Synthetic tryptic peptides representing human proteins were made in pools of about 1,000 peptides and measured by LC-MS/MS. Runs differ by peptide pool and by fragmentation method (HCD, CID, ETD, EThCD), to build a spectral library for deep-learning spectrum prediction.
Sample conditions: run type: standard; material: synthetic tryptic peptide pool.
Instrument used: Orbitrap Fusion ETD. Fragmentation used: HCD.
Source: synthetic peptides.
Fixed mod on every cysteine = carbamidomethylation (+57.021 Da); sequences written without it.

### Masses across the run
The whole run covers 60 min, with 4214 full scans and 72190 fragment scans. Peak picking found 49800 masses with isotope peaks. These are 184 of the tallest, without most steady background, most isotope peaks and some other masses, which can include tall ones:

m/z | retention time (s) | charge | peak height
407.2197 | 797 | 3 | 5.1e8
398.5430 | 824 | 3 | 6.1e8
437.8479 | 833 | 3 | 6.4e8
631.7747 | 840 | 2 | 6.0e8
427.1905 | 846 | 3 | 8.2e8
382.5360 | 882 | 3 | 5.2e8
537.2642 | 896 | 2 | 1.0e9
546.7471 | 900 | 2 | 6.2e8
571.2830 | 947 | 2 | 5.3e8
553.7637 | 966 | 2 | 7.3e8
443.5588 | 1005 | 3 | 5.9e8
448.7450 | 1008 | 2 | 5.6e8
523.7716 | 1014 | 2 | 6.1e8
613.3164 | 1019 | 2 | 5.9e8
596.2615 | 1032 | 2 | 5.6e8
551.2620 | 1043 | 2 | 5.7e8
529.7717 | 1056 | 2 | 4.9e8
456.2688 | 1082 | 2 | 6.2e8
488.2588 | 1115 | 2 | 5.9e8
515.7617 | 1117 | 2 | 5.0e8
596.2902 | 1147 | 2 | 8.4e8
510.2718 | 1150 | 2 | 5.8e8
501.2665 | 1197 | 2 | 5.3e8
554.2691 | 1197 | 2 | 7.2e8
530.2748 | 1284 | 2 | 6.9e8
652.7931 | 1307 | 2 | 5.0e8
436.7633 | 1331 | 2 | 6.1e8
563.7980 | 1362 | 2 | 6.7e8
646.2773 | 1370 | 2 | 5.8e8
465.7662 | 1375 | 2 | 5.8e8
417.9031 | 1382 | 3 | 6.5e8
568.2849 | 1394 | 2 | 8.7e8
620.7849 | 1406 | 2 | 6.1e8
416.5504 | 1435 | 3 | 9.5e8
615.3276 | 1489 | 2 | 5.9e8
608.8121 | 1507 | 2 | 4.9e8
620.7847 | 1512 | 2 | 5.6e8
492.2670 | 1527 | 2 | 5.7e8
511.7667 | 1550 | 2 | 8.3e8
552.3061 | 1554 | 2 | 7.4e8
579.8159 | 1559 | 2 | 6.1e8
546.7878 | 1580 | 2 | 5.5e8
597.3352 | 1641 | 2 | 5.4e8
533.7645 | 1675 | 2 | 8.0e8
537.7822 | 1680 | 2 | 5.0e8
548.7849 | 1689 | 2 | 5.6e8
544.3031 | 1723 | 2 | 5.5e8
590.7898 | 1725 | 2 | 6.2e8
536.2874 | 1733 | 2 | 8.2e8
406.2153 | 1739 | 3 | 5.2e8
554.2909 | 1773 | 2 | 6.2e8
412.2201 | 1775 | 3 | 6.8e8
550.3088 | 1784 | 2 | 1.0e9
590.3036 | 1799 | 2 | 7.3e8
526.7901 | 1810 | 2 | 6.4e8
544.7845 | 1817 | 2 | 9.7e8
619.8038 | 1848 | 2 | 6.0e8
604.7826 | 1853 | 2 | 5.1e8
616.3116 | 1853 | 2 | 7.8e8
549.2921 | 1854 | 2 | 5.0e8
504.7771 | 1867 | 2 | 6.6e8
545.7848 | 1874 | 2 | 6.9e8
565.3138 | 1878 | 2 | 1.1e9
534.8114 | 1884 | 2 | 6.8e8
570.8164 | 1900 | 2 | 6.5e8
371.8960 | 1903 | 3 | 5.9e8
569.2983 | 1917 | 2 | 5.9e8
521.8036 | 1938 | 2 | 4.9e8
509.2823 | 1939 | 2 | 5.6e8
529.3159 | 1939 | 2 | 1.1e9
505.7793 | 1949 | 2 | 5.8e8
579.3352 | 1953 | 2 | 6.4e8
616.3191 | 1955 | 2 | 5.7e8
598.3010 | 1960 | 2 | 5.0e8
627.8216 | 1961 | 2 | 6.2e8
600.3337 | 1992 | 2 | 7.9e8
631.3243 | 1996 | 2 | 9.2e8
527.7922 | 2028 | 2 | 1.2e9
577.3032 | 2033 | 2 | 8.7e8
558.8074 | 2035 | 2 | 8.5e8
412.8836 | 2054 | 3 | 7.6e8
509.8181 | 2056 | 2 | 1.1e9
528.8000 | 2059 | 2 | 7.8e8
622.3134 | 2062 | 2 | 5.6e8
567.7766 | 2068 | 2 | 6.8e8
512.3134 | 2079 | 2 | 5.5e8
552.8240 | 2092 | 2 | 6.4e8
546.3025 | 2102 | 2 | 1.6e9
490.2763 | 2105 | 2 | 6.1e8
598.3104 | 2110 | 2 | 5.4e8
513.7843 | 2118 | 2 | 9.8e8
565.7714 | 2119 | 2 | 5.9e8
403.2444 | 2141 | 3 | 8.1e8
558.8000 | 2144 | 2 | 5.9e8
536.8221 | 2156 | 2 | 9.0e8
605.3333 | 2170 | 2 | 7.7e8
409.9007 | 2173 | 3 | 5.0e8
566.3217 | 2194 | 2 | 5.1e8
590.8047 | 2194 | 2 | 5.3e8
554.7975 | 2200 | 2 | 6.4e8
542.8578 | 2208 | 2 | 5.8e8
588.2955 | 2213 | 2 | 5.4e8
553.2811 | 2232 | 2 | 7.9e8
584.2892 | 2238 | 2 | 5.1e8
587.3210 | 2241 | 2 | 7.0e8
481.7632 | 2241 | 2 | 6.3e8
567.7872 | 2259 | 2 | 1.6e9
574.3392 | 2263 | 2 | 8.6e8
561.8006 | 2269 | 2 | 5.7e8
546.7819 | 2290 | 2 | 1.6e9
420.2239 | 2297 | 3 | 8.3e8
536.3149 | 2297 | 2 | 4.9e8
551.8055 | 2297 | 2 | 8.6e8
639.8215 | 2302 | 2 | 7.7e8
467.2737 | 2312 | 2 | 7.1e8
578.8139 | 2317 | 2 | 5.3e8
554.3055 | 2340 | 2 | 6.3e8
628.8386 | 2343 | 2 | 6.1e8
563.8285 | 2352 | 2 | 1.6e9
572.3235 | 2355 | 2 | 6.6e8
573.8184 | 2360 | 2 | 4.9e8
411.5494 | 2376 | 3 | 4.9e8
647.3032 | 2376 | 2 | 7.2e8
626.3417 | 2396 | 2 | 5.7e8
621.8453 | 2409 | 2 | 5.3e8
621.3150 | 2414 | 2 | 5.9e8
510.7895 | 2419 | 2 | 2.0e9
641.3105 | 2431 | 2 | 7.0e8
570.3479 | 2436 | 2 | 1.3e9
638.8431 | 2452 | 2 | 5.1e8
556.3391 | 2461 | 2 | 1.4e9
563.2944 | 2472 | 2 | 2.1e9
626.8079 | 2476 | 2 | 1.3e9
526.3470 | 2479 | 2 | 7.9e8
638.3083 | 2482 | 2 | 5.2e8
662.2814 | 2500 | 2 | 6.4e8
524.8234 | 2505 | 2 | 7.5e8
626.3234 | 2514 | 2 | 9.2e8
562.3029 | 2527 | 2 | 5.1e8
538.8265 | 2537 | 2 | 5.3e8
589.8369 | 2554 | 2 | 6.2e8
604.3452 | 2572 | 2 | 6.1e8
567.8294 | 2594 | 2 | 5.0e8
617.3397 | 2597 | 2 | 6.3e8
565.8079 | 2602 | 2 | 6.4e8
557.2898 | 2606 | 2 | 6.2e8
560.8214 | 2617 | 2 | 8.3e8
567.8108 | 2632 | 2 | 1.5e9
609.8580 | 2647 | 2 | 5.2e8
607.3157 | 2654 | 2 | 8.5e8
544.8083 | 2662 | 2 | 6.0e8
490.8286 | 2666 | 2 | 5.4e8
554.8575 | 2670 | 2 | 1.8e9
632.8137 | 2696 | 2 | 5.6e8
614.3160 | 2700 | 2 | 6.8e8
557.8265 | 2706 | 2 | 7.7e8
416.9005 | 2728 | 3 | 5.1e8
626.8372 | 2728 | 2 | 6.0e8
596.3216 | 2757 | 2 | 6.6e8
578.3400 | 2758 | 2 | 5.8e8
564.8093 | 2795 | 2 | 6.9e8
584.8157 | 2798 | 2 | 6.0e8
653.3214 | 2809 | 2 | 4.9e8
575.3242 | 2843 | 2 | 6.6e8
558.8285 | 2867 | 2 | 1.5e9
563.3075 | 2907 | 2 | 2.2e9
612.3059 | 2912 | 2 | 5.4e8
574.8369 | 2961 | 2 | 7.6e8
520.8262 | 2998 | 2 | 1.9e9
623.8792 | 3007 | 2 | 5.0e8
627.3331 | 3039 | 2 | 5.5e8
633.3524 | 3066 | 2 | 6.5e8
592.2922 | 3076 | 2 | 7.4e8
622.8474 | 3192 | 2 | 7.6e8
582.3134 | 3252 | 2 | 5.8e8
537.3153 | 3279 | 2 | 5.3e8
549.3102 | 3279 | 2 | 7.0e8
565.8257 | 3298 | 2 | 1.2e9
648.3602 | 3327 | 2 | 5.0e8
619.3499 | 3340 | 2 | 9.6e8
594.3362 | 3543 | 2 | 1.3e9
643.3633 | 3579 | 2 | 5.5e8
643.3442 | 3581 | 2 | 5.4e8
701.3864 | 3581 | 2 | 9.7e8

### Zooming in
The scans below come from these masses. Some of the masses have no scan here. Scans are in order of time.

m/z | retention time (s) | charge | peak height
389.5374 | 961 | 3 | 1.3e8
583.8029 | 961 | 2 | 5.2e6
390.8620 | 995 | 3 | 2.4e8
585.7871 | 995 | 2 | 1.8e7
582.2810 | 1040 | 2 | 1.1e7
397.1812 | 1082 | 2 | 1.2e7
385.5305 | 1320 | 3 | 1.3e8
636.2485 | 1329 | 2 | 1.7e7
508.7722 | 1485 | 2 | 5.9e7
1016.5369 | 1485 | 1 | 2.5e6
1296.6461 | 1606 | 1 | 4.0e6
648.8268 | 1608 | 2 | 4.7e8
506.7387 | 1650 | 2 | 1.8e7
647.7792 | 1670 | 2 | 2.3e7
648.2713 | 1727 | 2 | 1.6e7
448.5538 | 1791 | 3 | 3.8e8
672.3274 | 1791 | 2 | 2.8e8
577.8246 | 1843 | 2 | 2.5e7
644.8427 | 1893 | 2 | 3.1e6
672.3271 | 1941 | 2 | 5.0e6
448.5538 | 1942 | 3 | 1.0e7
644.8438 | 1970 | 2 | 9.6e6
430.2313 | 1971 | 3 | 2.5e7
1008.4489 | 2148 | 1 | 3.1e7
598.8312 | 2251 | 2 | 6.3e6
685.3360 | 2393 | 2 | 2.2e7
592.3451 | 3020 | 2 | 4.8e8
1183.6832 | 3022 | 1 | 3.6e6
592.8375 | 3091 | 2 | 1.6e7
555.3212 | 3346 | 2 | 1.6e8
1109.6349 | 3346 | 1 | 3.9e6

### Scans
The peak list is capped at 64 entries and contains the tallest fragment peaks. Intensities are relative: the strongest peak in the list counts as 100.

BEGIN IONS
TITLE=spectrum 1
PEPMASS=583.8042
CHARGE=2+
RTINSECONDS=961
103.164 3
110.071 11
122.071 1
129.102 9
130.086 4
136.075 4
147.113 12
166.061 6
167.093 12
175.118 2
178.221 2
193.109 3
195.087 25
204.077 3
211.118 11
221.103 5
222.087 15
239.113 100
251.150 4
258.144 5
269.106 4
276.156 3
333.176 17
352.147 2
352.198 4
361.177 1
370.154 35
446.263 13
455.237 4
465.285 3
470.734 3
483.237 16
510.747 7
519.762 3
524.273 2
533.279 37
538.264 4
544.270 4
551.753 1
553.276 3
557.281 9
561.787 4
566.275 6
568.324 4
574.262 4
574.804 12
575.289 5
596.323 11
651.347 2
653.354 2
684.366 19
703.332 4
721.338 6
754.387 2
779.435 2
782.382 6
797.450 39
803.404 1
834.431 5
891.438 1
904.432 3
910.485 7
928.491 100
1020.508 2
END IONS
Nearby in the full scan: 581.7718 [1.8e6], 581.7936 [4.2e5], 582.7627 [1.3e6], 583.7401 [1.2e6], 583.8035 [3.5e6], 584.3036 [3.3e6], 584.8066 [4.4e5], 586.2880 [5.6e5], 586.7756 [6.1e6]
Sequences that fit: {"THMITHIGEK": 0.99}
Assigned peaks:
147.113 y1
276.156 y2
333.176 y3
446.263 y4
684.366 y6
797.450 y7
928.491 y8
533.279 y9^2
239.113 b2
370.154 b3
483.237 b4
721.338 b6
361.177 b6^2
834.431 b7
510.747 b9^2
129.102 y1-H2O
130.086 y1-NH3
258.144 y2-H2O
779.435 y7-H2O
910.485 y8-H2O
524.273 y9-H2O^2
221.103 b2-H2O
352.147 b3-H2O
566.275 b5-H2O
703.332 b6-H2O
211.118 a2
455.237 a4
574.804 p-H2O^2
575.289 p-NH3^2
251.150 internal HI
269.106 internal HM
352.198 internal ITH
465.285 internal ITHI
110.071 Imm-H

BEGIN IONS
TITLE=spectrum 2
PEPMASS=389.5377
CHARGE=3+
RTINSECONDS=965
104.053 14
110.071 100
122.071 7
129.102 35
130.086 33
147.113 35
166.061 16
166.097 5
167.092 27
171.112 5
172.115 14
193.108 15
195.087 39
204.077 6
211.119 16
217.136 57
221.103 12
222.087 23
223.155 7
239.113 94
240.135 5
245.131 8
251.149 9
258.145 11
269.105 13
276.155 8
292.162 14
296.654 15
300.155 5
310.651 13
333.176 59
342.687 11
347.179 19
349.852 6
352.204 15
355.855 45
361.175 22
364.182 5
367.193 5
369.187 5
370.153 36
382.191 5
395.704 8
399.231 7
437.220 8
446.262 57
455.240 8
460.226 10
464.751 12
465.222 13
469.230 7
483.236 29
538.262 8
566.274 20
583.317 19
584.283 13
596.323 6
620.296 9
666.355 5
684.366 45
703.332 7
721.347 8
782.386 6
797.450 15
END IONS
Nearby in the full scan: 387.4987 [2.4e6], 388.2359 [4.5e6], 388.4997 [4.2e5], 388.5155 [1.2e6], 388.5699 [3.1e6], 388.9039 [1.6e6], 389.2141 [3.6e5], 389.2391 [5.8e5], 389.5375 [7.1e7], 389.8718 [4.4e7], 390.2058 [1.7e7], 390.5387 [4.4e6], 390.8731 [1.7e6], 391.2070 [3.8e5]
Same neutral mass as scan 1, in a different charge state and at about the same time. Shared peaks include that scan's b6, b6^2, y1, y2, y3, y4, y6 and y7.
Sequences that fit: {"THMITHIGEK": 0.99}
Assigned peaks:
147.113 y1
276.155 y2
333.176 y3
167.092 y3^2
446.262 y4
583.317 y5
292.162 y5^2
684.366 y6
342.687 y6^2
797.450 y7
399.231 y7^2
464.751 y8^2
355.855 y9^3
239.113 b2
370.153 b3
483.236 b4
584.283 b5
721.347 b6
361.175 b6^2
129.102 y1-H2O
130.086 y1-NH3
258.145 y2-H2O
666.355 y6-H2O
221.103 b2-H2O
465.222 b4-H2O
566.274 b5-H2O
703.332 b6-H2O
437.220 b8-H2O^2
211.119 a2
455.240 a4
171.112 internal IG
217.136 internal MI-CO
223.155 internal HI-CO
245.131 internal MI
251.149 internal HI
269.105 internal HM
300.155 internal IGE
382.191 internal HMI
104.053 Imm-M
110.071 Imm-H

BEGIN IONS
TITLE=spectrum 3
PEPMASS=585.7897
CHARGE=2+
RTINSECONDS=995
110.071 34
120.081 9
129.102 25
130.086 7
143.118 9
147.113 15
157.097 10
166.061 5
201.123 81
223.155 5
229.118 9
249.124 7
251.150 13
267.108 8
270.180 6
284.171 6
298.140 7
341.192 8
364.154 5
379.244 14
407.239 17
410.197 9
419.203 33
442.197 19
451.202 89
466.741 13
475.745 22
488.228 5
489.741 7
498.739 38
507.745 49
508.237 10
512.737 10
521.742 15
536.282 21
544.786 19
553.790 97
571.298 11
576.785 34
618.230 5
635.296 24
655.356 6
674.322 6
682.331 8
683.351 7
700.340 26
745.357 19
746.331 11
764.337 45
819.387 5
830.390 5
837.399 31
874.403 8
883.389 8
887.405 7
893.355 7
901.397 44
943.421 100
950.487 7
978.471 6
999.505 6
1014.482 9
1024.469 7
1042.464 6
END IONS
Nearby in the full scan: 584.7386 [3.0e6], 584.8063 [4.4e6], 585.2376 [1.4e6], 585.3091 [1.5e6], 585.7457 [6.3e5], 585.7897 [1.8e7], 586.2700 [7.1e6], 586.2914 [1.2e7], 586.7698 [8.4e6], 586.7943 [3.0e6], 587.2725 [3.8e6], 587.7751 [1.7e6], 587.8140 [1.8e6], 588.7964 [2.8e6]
Sequences that fit: {"GVIHEFM[Oxidation]GHK": 0.99}
Assigned peaks:
147.113 y1
284.171 y2
341.192 y3
488.228 y4
635.296 y5
764.337 y6
901.397 y7
451.202 y7^2
1014.482 y8
507.745 y8^2
157.097 b2
270.180 b3
407.239 b4
536.282 b5
683.351 b6
830.390 b7
887.405 b8
1024.469 b9
512.737 b9^2
130.086 y1-NH3
571.298 y5-CH4SO
700.340 y6-CH4SO
746.331 y6-H2O
837.399 y7-CH4SO
883.389 y7-H2O
419.203 y7-CH4SO^2
442.197 y7-H2O^2
950.487 y8-CH4SO
475.745 y8-CH4SO^2
498.739 y8-H2O^2
129.102 a2
379.244 a4
655.356 a6
553.790 p-CH4SO^2
576.785 p-H2O^2
223.155 internal IH-CO
251.150 internal IH
267.108 internal HE
110.071 Imm-H
120.081 Imm-F

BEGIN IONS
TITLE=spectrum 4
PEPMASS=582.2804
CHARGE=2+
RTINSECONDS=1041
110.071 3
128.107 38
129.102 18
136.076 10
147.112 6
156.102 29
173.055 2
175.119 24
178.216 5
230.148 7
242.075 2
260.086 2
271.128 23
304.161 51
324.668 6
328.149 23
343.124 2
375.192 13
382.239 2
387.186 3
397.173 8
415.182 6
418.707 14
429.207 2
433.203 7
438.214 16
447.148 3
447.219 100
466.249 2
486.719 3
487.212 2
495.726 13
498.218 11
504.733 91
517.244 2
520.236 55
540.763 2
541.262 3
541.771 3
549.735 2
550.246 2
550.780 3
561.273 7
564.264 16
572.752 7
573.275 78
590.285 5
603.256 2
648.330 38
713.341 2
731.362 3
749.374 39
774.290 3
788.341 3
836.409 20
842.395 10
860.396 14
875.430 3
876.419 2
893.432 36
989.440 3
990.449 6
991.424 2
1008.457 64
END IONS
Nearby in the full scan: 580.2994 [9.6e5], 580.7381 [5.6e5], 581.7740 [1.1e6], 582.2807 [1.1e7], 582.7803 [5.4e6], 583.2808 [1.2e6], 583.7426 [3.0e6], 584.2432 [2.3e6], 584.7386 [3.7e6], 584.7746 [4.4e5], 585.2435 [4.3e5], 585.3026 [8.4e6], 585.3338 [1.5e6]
Sequences that fit: {"[Acetyl]-LDGSTKSEER": 0.90}
Assigned peaks:
175.119 y1
304.161 y2
433.203 y3
520.236 y4
648.330 y5
324.668 y5^2
749.374 y6
375.192 y6^2
836.409 y7
418.707 y7^2
893.432 y8
447.219 y8^2
1008.457 y9
504.733 y9^2
156.102 b1
271.128 b2
328.149 b3
415.182 b4
731.362 b7
860.396 b8
989.440 b9
438.214 y8-H2O^2
990.449 y9-H2O
991.424 y9-NH3
495.726 y9-H2O^2
397.173 b4-H2O
498.218 b5-H2O
713.341 b7-H2O
842.395 b8-H2O
128.107 a1
387.186 a4
573.275 p-H2O^2
173.055 internal DG
230.148 internal TK
242.075 internal DGS-H2O
260.086 internal DGS

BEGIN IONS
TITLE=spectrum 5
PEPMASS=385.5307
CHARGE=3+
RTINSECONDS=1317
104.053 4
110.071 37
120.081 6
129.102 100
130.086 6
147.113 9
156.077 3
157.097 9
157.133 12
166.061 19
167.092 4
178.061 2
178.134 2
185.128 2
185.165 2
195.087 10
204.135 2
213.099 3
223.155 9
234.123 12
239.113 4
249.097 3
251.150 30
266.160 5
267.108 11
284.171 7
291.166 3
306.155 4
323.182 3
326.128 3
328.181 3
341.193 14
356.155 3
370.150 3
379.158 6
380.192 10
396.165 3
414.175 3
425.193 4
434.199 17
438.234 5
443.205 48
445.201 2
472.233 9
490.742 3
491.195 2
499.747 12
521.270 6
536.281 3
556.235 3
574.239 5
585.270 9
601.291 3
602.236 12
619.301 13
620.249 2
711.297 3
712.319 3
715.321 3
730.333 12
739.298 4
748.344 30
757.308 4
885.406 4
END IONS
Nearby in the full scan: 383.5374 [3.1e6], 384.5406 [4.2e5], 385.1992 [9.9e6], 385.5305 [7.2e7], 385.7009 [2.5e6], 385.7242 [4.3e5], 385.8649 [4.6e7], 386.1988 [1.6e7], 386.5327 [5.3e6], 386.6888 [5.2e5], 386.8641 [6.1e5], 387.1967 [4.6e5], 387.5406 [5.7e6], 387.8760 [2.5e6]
Compared with scan 3, the neutral mass is about 15.99 Da lighter. Recurring here: scan 3's b2, b5, y1, y2 and y3. Shifted by that mass, divided by the ion's charge: that scan's y4 to 472.233, y5 to 619.301, y6 to 748.344, y7 to 885.406, y7^2 to 443.205.
Sequences that fit: {"GVIHEFMGHK": 0.99}
Assigned peaks:
147.113 y1
284.171 y2
341.193 y3
472.233 y4
619.301 y5
748.344 y6
885.406 y7
443.205 y7^2
499.747 y8^2
157.097 b2
536.281 b5
130.086 y1-NH3
266.160 y2-H2O
323.182 y3-H2O
730.333 y6-H2O
434.199 y7-H2O^2
490.742 y8-H2O^2
129.102 a2
167.092 internal GH-CO
195.087 internal GH
223.155 internal IH-CO
239.113 internal HE-CO
249.097 internal HE-H2O
251.150 internal IH
267.108 internal HE
326.128 internal MGH
380.192 internal IHE
396.165 internal HEF-H2O
414.175 internal HEF
104.053 Imm-M
110.071 Imm-H
120.081 Imm-F

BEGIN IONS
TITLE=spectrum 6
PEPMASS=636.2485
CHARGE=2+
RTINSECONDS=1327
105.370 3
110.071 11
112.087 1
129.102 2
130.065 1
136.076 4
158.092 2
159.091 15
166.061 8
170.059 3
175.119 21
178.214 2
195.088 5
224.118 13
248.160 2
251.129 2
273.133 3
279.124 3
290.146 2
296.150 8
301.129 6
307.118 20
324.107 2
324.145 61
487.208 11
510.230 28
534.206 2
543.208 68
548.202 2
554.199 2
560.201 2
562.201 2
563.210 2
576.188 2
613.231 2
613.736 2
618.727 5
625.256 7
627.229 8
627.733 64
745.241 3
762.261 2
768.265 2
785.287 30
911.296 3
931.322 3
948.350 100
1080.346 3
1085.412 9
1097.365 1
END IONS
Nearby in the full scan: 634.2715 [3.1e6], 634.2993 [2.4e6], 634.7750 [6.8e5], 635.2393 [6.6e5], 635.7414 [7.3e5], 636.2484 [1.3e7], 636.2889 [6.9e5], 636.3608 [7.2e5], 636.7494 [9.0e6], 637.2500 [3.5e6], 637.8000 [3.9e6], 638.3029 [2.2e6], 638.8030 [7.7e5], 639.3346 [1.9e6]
Sequences that fit: {"WHYCDGYDR": 0.99}
Assigned peaks:
175.119 y1
290.146 y2
510.230 y4
625.256 y5
785.287 y6
948.350 y7
1085.412 y8
543.208 y8^2
324.145 b2
487.208 b3
762.261 b5
158.092 y1-NH3
768.265 y6-NH3
931.322 y7-NH3
534.206 y8-H2O^2
296.150 a2
627.733 p-NH3^2
273.133 internal HY-CO
301.129 internal HY
576.188 internal HYCD
110.071 Imm-H
112.087 Imm-R-NH3
136.076 Imm-Y
159.091 Imm-W

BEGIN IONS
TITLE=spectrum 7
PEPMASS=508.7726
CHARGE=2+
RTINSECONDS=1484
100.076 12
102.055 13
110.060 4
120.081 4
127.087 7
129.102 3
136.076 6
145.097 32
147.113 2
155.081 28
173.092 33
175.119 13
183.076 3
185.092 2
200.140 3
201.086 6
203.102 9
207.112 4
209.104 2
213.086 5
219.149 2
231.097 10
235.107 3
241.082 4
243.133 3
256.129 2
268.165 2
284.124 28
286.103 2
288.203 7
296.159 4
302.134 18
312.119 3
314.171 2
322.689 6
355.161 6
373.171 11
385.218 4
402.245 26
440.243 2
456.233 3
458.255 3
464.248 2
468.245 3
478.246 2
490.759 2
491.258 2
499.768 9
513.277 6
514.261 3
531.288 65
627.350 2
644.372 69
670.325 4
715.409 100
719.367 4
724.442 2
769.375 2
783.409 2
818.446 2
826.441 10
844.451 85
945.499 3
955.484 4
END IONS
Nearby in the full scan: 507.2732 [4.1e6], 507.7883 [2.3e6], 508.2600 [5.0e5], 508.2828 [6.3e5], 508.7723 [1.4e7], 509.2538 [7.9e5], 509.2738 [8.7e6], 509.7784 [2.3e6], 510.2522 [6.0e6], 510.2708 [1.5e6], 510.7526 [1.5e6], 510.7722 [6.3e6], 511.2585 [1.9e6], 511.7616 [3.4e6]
Sequences that fit: {"ATEALENIR": 0.98}
Assigned peaks:
175.119 y1
288.203 y2
402.245 y3
531.288 y4
644.372 y5
322.689 y5^2
715.409 y6
844.451 y7
945.499 y8
173.092 b2
302.134 b3
373.171 b4
385.218 y3-NH3
513.277 y4-H2O
514.261 y4-NH3
627.350 y5-NH3
826.441 y7-H2O
464.248 y8-H2O^2
155.081 b2-H2O
284.124 b3-H2O
355.161 b4-H2O
468.245 b5-H2O
145.097 a2
499.768 p-H2O^2
183.076 internal EA-H2O
201.086 internal EA
203.102 internal TE-CO
213.086 internal TE-H2O
231.097 internal TE
243.133 internal LE
296.159 internal EAL-H2O
314.171 internal EAL
102.055 Imm-E

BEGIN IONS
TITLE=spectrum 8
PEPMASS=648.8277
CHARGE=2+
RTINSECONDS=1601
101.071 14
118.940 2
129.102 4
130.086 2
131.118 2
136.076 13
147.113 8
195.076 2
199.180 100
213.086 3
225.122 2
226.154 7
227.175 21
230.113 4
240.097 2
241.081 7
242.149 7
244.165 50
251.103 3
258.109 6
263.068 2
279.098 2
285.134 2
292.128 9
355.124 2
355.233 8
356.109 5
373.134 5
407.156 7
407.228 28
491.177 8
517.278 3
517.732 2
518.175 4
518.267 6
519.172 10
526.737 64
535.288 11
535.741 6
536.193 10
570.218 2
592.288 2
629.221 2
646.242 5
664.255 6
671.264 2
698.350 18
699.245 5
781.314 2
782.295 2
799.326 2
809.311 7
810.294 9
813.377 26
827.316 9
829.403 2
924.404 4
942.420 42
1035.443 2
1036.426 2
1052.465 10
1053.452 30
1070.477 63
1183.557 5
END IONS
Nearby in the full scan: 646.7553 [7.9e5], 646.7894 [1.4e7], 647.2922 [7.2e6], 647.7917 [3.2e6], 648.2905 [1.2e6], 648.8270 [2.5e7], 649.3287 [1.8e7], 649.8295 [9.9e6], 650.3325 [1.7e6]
Sequences that fit: {"LIQEDYQYPK": 0.99}
Assigned peaks:
147.113 y1
244.165 y2
407.228 y3
535.288 y4
698.350 y5
813.377 y6
942.420 y7
1070.477 y8
535.741 y8^2
1183.557 y9
592.288 y9^2
227.175 b2
355.233 b3
129.102 y1-H2O
130.086 y1-NH3
226.154 y2-H2O
517.278 y4-H2O
924.404 y7-H2O
1052.465 y8-H2O
526.737 y8-H2O^2
199.180 a2
230.113 internal QE-CO
240.097 internal QE-H2O
242.149 internal IQ
251.103 internal DY-CO
258.109 internal QE
279.098 internal DY
292.128 internal YQ
355.124 internal QED-H2O
373.134 internal QED
407.156 internal DYQ
536.193 internal QEDY
570.218 internal DYQY
101.071 Imm-Q
136.076 Imm-Y

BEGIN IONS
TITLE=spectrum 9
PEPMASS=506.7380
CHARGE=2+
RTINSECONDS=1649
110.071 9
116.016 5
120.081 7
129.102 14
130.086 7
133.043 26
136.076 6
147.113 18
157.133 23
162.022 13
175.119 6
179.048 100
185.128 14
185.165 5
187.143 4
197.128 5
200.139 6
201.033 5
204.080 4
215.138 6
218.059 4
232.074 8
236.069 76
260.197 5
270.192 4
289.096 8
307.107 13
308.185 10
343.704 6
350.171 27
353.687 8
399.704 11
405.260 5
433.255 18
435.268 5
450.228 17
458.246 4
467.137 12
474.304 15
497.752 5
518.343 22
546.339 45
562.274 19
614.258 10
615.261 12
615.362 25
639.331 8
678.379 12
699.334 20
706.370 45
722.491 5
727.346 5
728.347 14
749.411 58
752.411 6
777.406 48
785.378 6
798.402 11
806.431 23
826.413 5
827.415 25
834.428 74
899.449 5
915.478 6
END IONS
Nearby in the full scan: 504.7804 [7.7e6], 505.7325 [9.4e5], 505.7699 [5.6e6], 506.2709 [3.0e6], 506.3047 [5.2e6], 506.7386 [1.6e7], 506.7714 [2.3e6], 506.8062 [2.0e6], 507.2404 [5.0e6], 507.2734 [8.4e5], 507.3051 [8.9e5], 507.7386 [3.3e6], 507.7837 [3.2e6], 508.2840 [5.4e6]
Sequences that fit: {"RLYICAGC": 0.99}
Assigned peaks:
179.048 y1
236.069 y2
307.107 y3
467.137 y4
270.192 b2
433.255 b3
546.339 b4
706.370 b5
353.687 b5^2
777.406 b6
834.428 b7
218.059 y2-H2O
289.096 y3-H2O
405.260 a3
518.343 a4
678.379 a5
749.411 a6
806.431 a7
204.080 internal CA-CO
232.074 internal CA
133.043 Imm-C(cam)
136.076 Imm-Y

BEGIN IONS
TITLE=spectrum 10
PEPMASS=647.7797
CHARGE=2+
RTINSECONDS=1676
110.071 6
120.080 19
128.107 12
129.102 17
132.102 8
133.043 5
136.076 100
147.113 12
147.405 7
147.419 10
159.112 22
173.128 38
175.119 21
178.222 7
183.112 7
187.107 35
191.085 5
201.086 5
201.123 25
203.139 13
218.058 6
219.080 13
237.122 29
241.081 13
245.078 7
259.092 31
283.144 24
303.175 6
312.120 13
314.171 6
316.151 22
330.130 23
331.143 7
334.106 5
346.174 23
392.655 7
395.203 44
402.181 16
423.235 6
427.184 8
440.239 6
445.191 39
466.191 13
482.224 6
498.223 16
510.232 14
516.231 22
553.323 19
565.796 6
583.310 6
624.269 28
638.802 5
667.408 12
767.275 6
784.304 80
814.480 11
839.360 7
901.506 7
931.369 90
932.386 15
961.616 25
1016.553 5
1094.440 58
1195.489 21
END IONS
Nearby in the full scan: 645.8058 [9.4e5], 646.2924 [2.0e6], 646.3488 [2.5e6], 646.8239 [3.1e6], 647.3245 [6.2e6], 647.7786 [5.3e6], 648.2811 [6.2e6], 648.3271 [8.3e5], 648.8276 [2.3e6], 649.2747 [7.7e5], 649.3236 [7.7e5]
Sequences that fit: {"VTYFCNDGYR": 0.99}
Assigned peaks:
175.119 y1
395.203 y3
510.232 y4
624.269 y5
784.304 y6
392.655 y6^2
931.369 y7
466.191 y7^2
1094.440 y8
1195.489 y9
201.123 b2
767.275 y6-NH3
183.112 b2-H2O
346.174 b3-H2O
173.128 a2
120.080 Imm-F
133.043 Imm-C(cam)
136.076 Imm-Y
932.386 y7+i

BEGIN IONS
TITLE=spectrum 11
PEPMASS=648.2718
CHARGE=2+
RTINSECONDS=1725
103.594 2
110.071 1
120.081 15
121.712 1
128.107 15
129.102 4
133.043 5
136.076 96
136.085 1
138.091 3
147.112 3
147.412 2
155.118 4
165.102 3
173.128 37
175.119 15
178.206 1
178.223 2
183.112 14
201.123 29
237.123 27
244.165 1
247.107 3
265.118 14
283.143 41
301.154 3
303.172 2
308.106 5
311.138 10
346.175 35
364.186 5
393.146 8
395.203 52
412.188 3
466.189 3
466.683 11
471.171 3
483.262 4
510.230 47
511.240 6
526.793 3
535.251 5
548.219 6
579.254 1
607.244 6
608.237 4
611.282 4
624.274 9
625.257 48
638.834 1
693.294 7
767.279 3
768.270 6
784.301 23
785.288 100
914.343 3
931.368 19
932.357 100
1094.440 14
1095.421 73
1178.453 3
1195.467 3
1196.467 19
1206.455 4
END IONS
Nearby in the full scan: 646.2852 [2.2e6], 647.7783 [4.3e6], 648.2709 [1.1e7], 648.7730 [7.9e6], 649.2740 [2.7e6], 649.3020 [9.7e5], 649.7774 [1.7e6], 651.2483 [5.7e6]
Compared with scan 10, this peptide measures about 0.98 Da heavier. Recurring here: scan 10's b2, y1, y3 and y4. Moved by the same mass, divided by the ion's charge: scan 10's y5 to 625.257, y6 to 785.288, y6^2 to 393.146, y7 to 932.357, y7^2 to 466.683.
Sequences that fit: {"VTYFCN[Deamidated]DGYR": 0.98}
Assigned peaks:
175.119 y1
395.203 y3
510.230 y4
625.257 y5
785.288 y6
393.146 y6^2
932.357 y7
466.683 y7^2
1095.421 y8
1196.467 y9
201.123 b2
364.186 b3
607.244 y5-H2O
767.279 y6-H2O
914.343 y7-H2O
1178.453 y9-H2O
183.112 b2-H2O
346.175 b3-H2O
173.128 a2
237.123 internal TY-CO
247.107 internal TY-H2O
265.118 internal TY
283.143 internal YF-CO
308.106 internal FC
311.138 internal YF
412.188 internal TYF
471.171 internal YFC
120.081 Imm-F
133.043 Imm-C(cam)
136.076 Imm-Y
511.240 y4+i

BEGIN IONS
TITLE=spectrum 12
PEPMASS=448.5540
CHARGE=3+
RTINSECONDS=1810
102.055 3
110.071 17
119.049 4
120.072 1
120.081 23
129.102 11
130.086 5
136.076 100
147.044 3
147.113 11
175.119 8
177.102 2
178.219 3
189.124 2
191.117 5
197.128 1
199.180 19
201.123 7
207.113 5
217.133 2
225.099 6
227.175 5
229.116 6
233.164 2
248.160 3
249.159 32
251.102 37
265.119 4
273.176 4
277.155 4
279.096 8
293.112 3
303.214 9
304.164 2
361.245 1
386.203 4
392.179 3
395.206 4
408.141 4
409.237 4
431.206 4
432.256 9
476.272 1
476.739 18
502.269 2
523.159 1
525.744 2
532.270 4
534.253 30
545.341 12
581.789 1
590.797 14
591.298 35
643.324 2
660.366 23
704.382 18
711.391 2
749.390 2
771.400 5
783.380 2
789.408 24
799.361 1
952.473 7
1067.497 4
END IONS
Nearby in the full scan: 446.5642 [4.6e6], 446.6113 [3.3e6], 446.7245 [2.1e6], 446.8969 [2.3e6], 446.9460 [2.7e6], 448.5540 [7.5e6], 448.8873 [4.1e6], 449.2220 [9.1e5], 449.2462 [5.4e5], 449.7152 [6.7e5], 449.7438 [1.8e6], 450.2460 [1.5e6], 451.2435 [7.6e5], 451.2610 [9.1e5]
Sequences that fit: {"YLDYEDLERK": 0.99}
Assigned peaks:
147.113 y1
303.214 y2
432.256 y3
545.341 y4
273.176 y4^2
660.366 y5
789.408 y6
395.206 y6^2
952.473 y7
476.739 y7^2
1067.497 y8
534.253 y8^2
590.797 y9^2
277.155 b2
392.179 b3
129.102 y1-H2O
130.086 y1-NH3
771.400 y6-H2O
386.203 y6-H2O^2
525.744 y8-NH3^2
581.789 y9-H2O^2
249.159 a2
201.123 internal LD-CO
229.116 internal LD
251.102 internal DY-CO
265.119 internal YE-CO
279.096 internal DY
293.112 internal YE
408.141 internal DYE
523.159 internal DYED
102.055 Imm-E
136.076 Imm-Y

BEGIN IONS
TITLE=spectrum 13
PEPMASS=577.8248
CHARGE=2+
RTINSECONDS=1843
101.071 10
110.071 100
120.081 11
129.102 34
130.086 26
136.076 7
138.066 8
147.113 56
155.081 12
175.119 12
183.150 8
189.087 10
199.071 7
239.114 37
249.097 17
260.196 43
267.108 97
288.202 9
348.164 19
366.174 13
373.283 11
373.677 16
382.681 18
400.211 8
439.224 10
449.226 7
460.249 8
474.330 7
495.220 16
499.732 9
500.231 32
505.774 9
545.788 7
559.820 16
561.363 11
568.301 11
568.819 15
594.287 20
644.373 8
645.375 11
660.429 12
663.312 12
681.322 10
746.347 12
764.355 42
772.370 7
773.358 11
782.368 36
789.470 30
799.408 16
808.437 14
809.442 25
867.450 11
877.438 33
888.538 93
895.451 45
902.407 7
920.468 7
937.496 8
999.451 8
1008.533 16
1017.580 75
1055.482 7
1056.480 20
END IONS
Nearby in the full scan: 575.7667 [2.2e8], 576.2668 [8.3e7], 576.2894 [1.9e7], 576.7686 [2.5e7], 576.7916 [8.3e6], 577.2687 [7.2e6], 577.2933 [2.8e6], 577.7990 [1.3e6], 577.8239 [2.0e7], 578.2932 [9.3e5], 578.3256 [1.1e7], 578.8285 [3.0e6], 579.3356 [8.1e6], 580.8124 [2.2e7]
Sequences that fit: {"HEVEVSTLLK": 0.99}
Assigned peaks:
147.113 y1
260.196 y2
373.283 y3
474.330 y4
561.363 y5
660.429 y6
789.470 y7
888.538 y8
1017.580 y9
267.108 b2
366.174 b3
495.220 b4
594.287 b5
681.322 b6
782.368 b7
895.451 b8
1008.533 b9
129.102 y1-H2O
130.086 y1-NH3
249.097 b2-H2O
348.164 b3-H2O
663.312 b6-H2O
764.355 b7-H2O
382.681 b7-H2O^2
877.438 b8-H2O
439.224 b8-H2O^2
239.114 a2
867.450 a8
568.819 p-H2O^2
189.087 internal ST
110.071 Imm-H

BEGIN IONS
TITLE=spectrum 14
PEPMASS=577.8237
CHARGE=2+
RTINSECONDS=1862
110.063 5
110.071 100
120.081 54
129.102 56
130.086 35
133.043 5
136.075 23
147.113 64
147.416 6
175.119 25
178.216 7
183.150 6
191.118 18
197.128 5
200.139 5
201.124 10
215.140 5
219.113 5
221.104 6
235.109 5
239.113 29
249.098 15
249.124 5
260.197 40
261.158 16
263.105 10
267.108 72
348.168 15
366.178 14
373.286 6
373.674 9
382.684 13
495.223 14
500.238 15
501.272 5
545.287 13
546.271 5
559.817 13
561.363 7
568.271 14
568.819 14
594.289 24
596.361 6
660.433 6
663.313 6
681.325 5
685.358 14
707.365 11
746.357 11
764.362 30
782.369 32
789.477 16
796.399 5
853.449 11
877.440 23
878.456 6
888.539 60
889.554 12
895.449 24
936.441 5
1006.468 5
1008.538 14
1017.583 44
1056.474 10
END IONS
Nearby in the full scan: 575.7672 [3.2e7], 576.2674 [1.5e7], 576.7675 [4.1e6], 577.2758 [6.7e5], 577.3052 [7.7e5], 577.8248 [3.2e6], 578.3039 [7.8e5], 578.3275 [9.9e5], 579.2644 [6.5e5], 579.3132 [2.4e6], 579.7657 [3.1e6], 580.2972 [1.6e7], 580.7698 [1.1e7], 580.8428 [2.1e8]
Same precursor as scan 13 and at about the same time. Recurring here: scan 13's y1, y2, y3, y5, y6, y7, y8 and y9.
Sequences that fit: {"HEVEVSTLLK": 0.99}
Assigned peaks:
147.113 y1
260.197 y2
373.286 y3
561.363 y5
660.433 y6
789.477 y7
888.539 y8
1017.583 y9
267.108 b2
366.178 b3
495.223 b4
594.289 b5
681.325 b6
782.369 b7
895.449 b8
1008.538 b9
129.102 y1-H2O
130.086 y1-NH3
249.098 b2-H2O
348.168 b3-H2O
663.313 b6-H2O
764.362 b7-H2O
382.684 b7-H2O^2
877.440 b8-H2O
239.113 a2
568.819 p-H2O^2
197.128 internal TL-H2O
215.140 internal TL
110.071 Imm-H
878.456 b8-H2O+i
889.554 y8+i

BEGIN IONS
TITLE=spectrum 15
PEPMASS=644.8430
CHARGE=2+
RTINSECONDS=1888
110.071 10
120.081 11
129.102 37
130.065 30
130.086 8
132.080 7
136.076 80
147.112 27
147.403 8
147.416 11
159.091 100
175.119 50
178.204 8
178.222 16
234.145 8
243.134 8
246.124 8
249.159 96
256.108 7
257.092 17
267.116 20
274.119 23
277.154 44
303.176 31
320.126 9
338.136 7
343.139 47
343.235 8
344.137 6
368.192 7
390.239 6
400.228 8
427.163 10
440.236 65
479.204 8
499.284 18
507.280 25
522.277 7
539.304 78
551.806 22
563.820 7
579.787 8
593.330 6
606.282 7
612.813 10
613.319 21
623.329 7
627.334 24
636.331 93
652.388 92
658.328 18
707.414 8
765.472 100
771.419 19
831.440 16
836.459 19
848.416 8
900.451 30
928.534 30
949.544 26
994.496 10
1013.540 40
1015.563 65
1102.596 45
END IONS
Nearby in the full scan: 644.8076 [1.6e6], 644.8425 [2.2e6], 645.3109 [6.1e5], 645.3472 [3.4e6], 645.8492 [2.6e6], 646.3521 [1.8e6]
Sequences that fit: {"WSSYLLVHQR": 0.99}
Assigned peaks:
175.119 y1
303.176 y2
440.236 y3
539.304 y4
652.388 y5
765.472 y6
928.534 y7
1015.563 y8
1102.596 y9
551.806 y9^2
274.119 b2
522.277 y4-NH3
499.284 y8-H2O^2
256.108 b2-H2O
343.139 b3-H2O
831.440 b7-H2O
246.124 a2
636.331 p-NH3^2
320.126 internal SSY-H2O
338.136 internal SSY
110.071 Imm-H
136.076 Imm-Y
159.091 Imm-W
344.137 b3-H2O+i
Further peaks fit a co-eluting peptide: YIIELNHM[Oxidation]IK/2 at m/z 645.35, with y1 147.112, b2 277.154, b3 390.239, y5 658.328, y6 771.419, y7 900.451, y8 1013.540

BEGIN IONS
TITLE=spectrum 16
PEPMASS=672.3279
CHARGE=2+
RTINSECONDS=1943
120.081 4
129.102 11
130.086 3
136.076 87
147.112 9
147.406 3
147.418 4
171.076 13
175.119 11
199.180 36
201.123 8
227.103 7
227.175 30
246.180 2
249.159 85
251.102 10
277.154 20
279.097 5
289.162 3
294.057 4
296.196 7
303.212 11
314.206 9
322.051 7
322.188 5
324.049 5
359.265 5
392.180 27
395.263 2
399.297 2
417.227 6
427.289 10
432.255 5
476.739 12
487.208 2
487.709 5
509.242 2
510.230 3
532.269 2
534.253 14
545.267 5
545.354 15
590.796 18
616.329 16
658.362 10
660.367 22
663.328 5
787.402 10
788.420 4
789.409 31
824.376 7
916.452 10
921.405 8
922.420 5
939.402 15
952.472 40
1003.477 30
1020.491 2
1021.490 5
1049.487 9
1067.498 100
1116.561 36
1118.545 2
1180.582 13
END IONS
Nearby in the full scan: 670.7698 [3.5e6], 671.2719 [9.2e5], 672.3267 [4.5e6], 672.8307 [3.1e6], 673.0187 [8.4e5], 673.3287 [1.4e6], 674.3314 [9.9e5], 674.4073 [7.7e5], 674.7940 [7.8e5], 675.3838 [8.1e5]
The same neutral mass as scan 12, in a different charge state, but 2 min later. Shared peaks include scan 12's y3, y5, y6, y7, y7^2, y8, y8^2 and y9^2.
Sequences that fit: {"YLDYEDLERK": 0.99}
Assigned peaks:
147.112 y1
303.212 y2
432.255 y3
660.367 y5
789.409 y6
952.472 y7
476.739 y7^2
1067.498 y8
534.253 y8^2
1180.582 y9
590.796 y9^2
277.154 b2
392.180 b3
129.102 y1-H2O
130.086 y1-NH3
1049.487 y8-H2O
249.159 a2
251.102 internal DY-CO
279.097 internal DY
487.208 internal EDLE
136.076 Imm-Y

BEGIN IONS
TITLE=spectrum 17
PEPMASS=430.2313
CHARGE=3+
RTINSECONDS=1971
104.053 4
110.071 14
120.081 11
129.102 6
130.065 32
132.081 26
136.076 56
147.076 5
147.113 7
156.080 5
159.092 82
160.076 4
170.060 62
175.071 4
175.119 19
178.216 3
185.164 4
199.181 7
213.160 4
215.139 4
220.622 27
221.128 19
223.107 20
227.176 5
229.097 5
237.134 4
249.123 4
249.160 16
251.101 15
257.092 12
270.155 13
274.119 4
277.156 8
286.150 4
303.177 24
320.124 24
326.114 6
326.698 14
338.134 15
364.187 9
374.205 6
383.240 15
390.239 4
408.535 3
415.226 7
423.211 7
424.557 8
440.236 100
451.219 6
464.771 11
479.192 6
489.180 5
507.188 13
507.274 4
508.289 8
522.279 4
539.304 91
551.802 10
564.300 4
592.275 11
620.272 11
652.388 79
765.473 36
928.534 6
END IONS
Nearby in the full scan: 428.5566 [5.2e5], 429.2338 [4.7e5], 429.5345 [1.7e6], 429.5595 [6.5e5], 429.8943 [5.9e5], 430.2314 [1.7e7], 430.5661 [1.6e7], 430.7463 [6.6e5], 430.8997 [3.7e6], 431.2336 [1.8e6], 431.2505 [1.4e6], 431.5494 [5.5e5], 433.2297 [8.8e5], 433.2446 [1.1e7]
The same neutral mass as scan 15, at another charge. Recurring here: scan 15's y1, y2, y3, y4, y5, y6, y7 and y9^2.
Sequences that fit: {"WSSYLLVHQR": 0.99}
Assigned peaks:
175.119 y1
303.177 y2
440.236 y3
220.622 y3^2
539.304 y4
270.155 y4^2
652.388 y5
326.698 y5^2
765.473 y6
383.240 y6^2
928.534 y7
464.771 y7^2
508.289 y8^2
551.802 y9^2
274.119 b2
286.150 y2-NH3
423.211 y3-NH3
522.279 y4-NH3
424.557 p-NH3^3
147.076 internal SS-CO
175.071 internal SS
185.164 internal LV-CO
199.181 internal LL-CO
213.160 internal LV
223.107 internal SY-CO
227.176 internal LL
237.134 internal VH
249.160 internal YL-CO
251.101 internal SY
277.156 internal YL
320.124 internal SSY-H2O
338.134 internal SSY
364.187 internal SYL
390.239 internal YLL
451.219 internal SSYL
110.071 Imm-H
136.076 Imm-Y
159.092 Imm-W

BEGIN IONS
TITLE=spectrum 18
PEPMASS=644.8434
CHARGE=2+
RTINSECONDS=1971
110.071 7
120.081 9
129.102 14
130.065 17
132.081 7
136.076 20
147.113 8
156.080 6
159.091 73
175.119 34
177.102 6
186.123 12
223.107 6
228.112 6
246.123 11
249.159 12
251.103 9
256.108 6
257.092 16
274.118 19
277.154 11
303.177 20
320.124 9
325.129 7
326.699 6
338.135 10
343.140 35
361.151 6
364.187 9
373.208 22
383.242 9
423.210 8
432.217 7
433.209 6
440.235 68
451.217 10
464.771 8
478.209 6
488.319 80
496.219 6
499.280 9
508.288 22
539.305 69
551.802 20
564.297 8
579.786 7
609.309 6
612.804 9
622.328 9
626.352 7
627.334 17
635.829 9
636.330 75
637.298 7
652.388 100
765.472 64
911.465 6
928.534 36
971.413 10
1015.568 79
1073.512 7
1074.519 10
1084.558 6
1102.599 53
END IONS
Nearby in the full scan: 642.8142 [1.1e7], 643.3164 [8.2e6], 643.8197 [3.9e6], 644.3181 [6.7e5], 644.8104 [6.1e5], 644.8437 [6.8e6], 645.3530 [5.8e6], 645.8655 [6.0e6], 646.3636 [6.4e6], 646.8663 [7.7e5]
Same neutral mass as scan 17, in a different charge state and at about the same time. The peaks in common include scan 17's y5, y5^2, y6, y6^2, y7, y7^2, y8^2 and y9^2.
Sequences that fit: {"WSSYLLVHQR": 0.99}
Assigned peaks:
175.119 y1
303.177 y2
440.235 y3
539.305 y4
652.388 y5
326.699 y5^2
765.472 y6
383.242 y6^2
928.534 y7
464.771 y7^2
1015.568 y8
508.288 y8^2
1102.599 y9
551.802 y9^2
274.118 b2
361.151 b3
637.298 b5
423.210 y3-NH3
499.280 y8-H2O^2
256.108 b2-H2O
343.140 b3-H2O
246.123 a2
609.309 a5
636.330 p-NH3^2
223.107 internal SY-CO
249.159 internal YL-CO
251.103 internal SY
277.154 internal YL
320.124 internal SSY-H2O
338.135 internal SSY
364.187 internal SYL
451.217 internal SSYL
110.071 Imm-H
136.076 Imm-Y
159.091 Imm-W

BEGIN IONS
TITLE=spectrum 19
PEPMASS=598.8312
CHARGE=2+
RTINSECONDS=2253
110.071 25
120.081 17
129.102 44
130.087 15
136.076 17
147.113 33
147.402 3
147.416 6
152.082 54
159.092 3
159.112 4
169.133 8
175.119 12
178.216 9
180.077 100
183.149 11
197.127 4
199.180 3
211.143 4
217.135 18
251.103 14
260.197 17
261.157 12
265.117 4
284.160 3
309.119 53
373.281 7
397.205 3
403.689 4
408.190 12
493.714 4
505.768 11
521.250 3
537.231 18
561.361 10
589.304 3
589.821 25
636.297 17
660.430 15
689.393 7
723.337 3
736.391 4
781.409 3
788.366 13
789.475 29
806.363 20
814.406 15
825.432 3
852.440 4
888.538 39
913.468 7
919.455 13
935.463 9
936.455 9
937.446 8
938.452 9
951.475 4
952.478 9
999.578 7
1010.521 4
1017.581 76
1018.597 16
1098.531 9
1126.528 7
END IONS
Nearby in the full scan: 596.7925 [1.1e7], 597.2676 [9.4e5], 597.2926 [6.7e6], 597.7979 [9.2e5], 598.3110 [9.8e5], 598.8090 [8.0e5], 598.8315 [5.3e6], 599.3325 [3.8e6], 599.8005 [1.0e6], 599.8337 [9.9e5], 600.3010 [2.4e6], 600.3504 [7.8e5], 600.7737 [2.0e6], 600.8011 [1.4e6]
Relative to scan 13, this peptide measures about 42.01 Da heavier. The peaks in common include scan 13's y1, y2, y3, y5, y6, y7, y8 and y9. Moved by the same mass: that scan's b2 to 309.119, b3 to 408.190, b4 to 537.231, b5 to 636.297, b6 to 723.337.
Sequences that fit: {"[Acetyl]-HEVEVSTLLK": 0.85, "something unlisted": 0.15}
Assigned peaks:
147.113 y1
260.197 y2
373.281 y3
561.361 y5
660.430 y6
789.475 y7
888.538 y8
1017.581 y9
180.077 b1
309.119 b2
408.190 b3
537.231 b4
636.297 b5
723.337 b6
129.102 y1-H2O
130.087 y1-NH3
999.578 y9-H2O
806.363 b7-H2O
403.689 b7-H2O^2
919.455 b8-H2O
152.082 a1
589.821 p-H2O^2
110.071 Imm-H
1018.597 y9+i

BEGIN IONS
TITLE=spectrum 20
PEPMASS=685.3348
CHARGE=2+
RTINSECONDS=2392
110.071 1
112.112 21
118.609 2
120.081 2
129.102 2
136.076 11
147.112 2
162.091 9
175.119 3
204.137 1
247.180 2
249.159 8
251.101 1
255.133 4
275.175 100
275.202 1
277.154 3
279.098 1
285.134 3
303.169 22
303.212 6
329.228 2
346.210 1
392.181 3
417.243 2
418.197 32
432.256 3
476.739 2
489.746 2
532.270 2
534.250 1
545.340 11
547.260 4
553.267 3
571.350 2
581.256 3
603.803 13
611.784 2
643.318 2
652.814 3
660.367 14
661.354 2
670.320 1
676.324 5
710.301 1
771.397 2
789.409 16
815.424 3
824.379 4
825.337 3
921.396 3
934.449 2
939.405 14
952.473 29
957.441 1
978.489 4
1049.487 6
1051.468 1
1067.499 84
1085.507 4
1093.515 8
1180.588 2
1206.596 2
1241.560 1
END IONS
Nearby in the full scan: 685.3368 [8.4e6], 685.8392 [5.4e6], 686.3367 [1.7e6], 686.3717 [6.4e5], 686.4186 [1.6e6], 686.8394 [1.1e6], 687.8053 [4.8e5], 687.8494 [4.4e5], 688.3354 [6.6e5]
Sequences that fit: none found

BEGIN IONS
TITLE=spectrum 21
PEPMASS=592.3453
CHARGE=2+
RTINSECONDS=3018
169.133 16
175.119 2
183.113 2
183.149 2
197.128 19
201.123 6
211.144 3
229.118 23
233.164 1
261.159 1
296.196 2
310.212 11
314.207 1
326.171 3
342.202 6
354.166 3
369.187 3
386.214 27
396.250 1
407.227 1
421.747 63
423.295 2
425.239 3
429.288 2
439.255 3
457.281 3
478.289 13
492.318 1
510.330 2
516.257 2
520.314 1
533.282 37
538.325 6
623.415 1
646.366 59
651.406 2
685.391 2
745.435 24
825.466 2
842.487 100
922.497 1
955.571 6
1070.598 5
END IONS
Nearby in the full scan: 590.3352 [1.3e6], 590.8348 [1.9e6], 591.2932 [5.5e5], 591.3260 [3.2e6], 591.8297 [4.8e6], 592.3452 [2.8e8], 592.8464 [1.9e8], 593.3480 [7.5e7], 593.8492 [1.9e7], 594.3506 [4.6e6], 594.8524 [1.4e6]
Sequences that fit: {"LDLPVLFPNR": 0.99}
Assigned peaks:
175.119 y1
386.214 y3
533.282 y4
646.366 y5
745.435 y6
842.487 y7
421.747 y7^2
955.571 y8
478.289 y8^2
1070.598 y9
229.118 b2
342.202 b3
439.255 b4
538.325 b5
651.406 b6
369.187 y3-NH3
516.257 y4-NH3
825.466 y7-NH3
520.314 b5-H2O
201.123 a2
314.207 a3
510.330 a5
623.415 a6
169.133 internal PV-CO
183.149 internal LP-CO
197.128 internal PV
211.144 internal LP
233.164 internal LF-CO
261.159 internal LF
310.212 internal LPV
326.171 internal DLP
423.295 internal LPVL
425.239 internal DLPV
457.281 internal PVLF

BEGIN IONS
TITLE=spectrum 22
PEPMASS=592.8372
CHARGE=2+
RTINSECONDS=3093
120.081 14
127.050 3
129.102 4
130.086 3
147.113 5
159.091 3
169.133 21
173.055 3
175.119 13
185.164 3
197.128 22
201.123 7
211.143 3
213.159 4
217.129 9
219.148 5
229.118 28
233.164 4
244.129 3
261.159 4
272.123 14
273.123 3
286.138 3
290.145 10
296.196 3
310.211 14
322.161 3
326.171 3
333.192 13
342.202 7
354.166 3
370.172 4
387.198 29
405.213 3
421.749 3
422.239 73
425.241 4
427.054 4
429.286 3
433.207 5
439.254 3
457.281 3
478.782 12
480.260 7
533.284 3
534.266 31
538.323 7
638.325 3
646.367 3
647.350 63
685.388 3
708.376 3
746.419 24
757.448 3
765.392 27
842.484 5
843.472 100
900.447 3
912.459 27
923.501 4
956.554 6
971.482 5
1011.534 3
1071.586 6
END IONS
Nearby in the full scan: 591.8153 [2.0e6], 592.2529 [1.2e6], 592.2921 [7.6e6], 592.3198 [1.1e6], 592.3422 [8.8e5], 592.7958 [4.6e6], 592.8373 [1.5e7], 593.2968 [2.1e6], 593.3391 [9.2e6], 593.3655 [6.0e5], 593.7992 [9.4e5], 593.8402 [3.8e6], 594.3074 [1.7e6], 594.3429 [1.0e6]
Against scan 21, this peptide measures about 0.98 Da heavier. The peaks in common include that scan's b2, b3, b4, b5 and y1. Shifted by that mass: scan 21's y3 to 387.198, y4 to 534.266, y5 to 647.350, y6 to 746.419, y7 to 843.472.
Sequences that fit: {"LDLPVLFPN[Deamidated]R": 0.99}
Assigned peaks:
175.119 y1
290.145 y2
387.198 y3
534.266 y4
647.350 y5
746.419 y6
843.472 y7
422.239 y7^2
956.554 y8
478.782 y8^2
1071.586 y9
229.118 b2
342.202 b3
439.254 b4
538.323 b5
370.172 y3-NH3
201.123 a2
169.133 internal PV-CO
185.164 internal VL-CO
197.128 internal PV
211.143 internal LP
213.159 internal VL
233.164 internal LF-CO
261.159 internal LF
310.211 internal LPV
326.171 internal DLP
425.241 internal DLPV
457.281 internal PVLF
120.081 Imm-F

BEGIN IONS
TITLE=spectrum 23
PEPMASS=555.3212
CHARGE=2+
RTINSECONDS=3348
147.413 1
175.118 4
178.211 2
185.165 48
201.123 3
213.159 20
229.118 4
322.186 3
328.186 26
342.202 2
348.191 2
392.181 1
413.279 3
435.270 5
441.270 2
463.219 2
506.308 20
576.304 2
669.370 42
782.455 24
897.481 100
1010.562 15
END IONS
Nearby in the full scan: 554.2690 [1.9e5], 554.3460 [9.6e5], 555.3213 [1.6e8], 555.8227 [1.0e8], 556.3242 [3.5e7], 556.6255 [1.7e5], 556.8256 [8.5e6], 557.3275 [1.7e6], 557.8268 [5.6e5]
Sequences that fit: {"VLDLYALFR": 0.99}
Assigned peaks:
175.118 y1
322.186 y2
435.270 y3
506.308 y4
669.370 y5
782.455 y6
897.481 y7
1010.562 y8
213.159 b2
328.186 b3
441.270 b4
185.165 a2
413.279 a4
201.123 internal LD-CO
229.118 internal LD
342.202 internal LDL
348.191 internal LYA
392.181 internal DLY
463.219 internal DLYA

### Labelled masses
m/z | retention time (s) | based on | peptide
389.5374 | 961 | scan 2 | THMITHIGEK
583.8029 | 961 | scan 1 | THMITHIGEK
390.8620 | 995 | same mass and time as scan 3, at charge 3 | GVIHEFM[Oxidation]GHK
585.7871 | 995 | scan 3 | GVIHEFM[Oxidation]GHK
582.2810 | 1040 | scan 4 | [Acetyl]-LDGSTKSEER
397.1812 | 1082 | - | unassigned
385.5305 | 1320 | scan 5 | GVIHEFMGHK
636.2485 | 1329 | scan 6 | WHYCDGYDR
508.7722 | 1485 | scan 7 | ATEALENIR
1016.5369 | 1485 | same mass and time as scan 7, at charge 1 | ATEALENIR
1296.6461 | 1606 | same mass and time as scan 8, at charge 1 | LIQEDYQYPK
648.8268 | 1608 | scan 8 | LIQEDYQYPK
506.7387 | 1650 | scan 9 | RLYICAGC
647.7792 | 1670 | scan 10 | VTYFCNDGYR
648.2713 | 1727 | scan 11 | VTYFCN[Deamidated]DGYR
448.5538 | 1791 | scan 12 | YLDYEDLERK
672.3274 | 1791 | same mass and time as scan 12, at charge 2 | YLDYEDLERK
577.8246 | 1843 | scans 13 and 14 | HEVEVSTLLK
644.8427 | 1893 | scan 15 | WSSYLLVHQR
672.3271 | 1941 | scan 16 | YLDYEDLERK
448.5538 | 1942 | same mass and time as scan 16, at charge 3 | YLDYEDLERK
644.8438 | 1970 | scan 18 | WSSYLLVHQR
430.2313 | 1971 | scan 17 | WSSYLLVHQR
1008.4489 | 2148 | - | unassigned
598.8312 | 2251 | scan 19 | [Acetyl]-HEVEVSTLLK
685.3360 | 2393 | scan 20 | unassigned
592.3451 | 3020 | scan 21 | LDLPVLFPNR
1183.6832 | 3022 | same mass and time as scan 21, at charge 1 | LDLPVLFPNR
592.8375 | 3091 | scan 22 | LDLPVLFPN[Deamidated]R
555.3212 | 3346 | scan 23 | VLDLYALFR
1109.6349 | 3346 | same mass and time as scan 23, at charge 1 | VLDLYALFR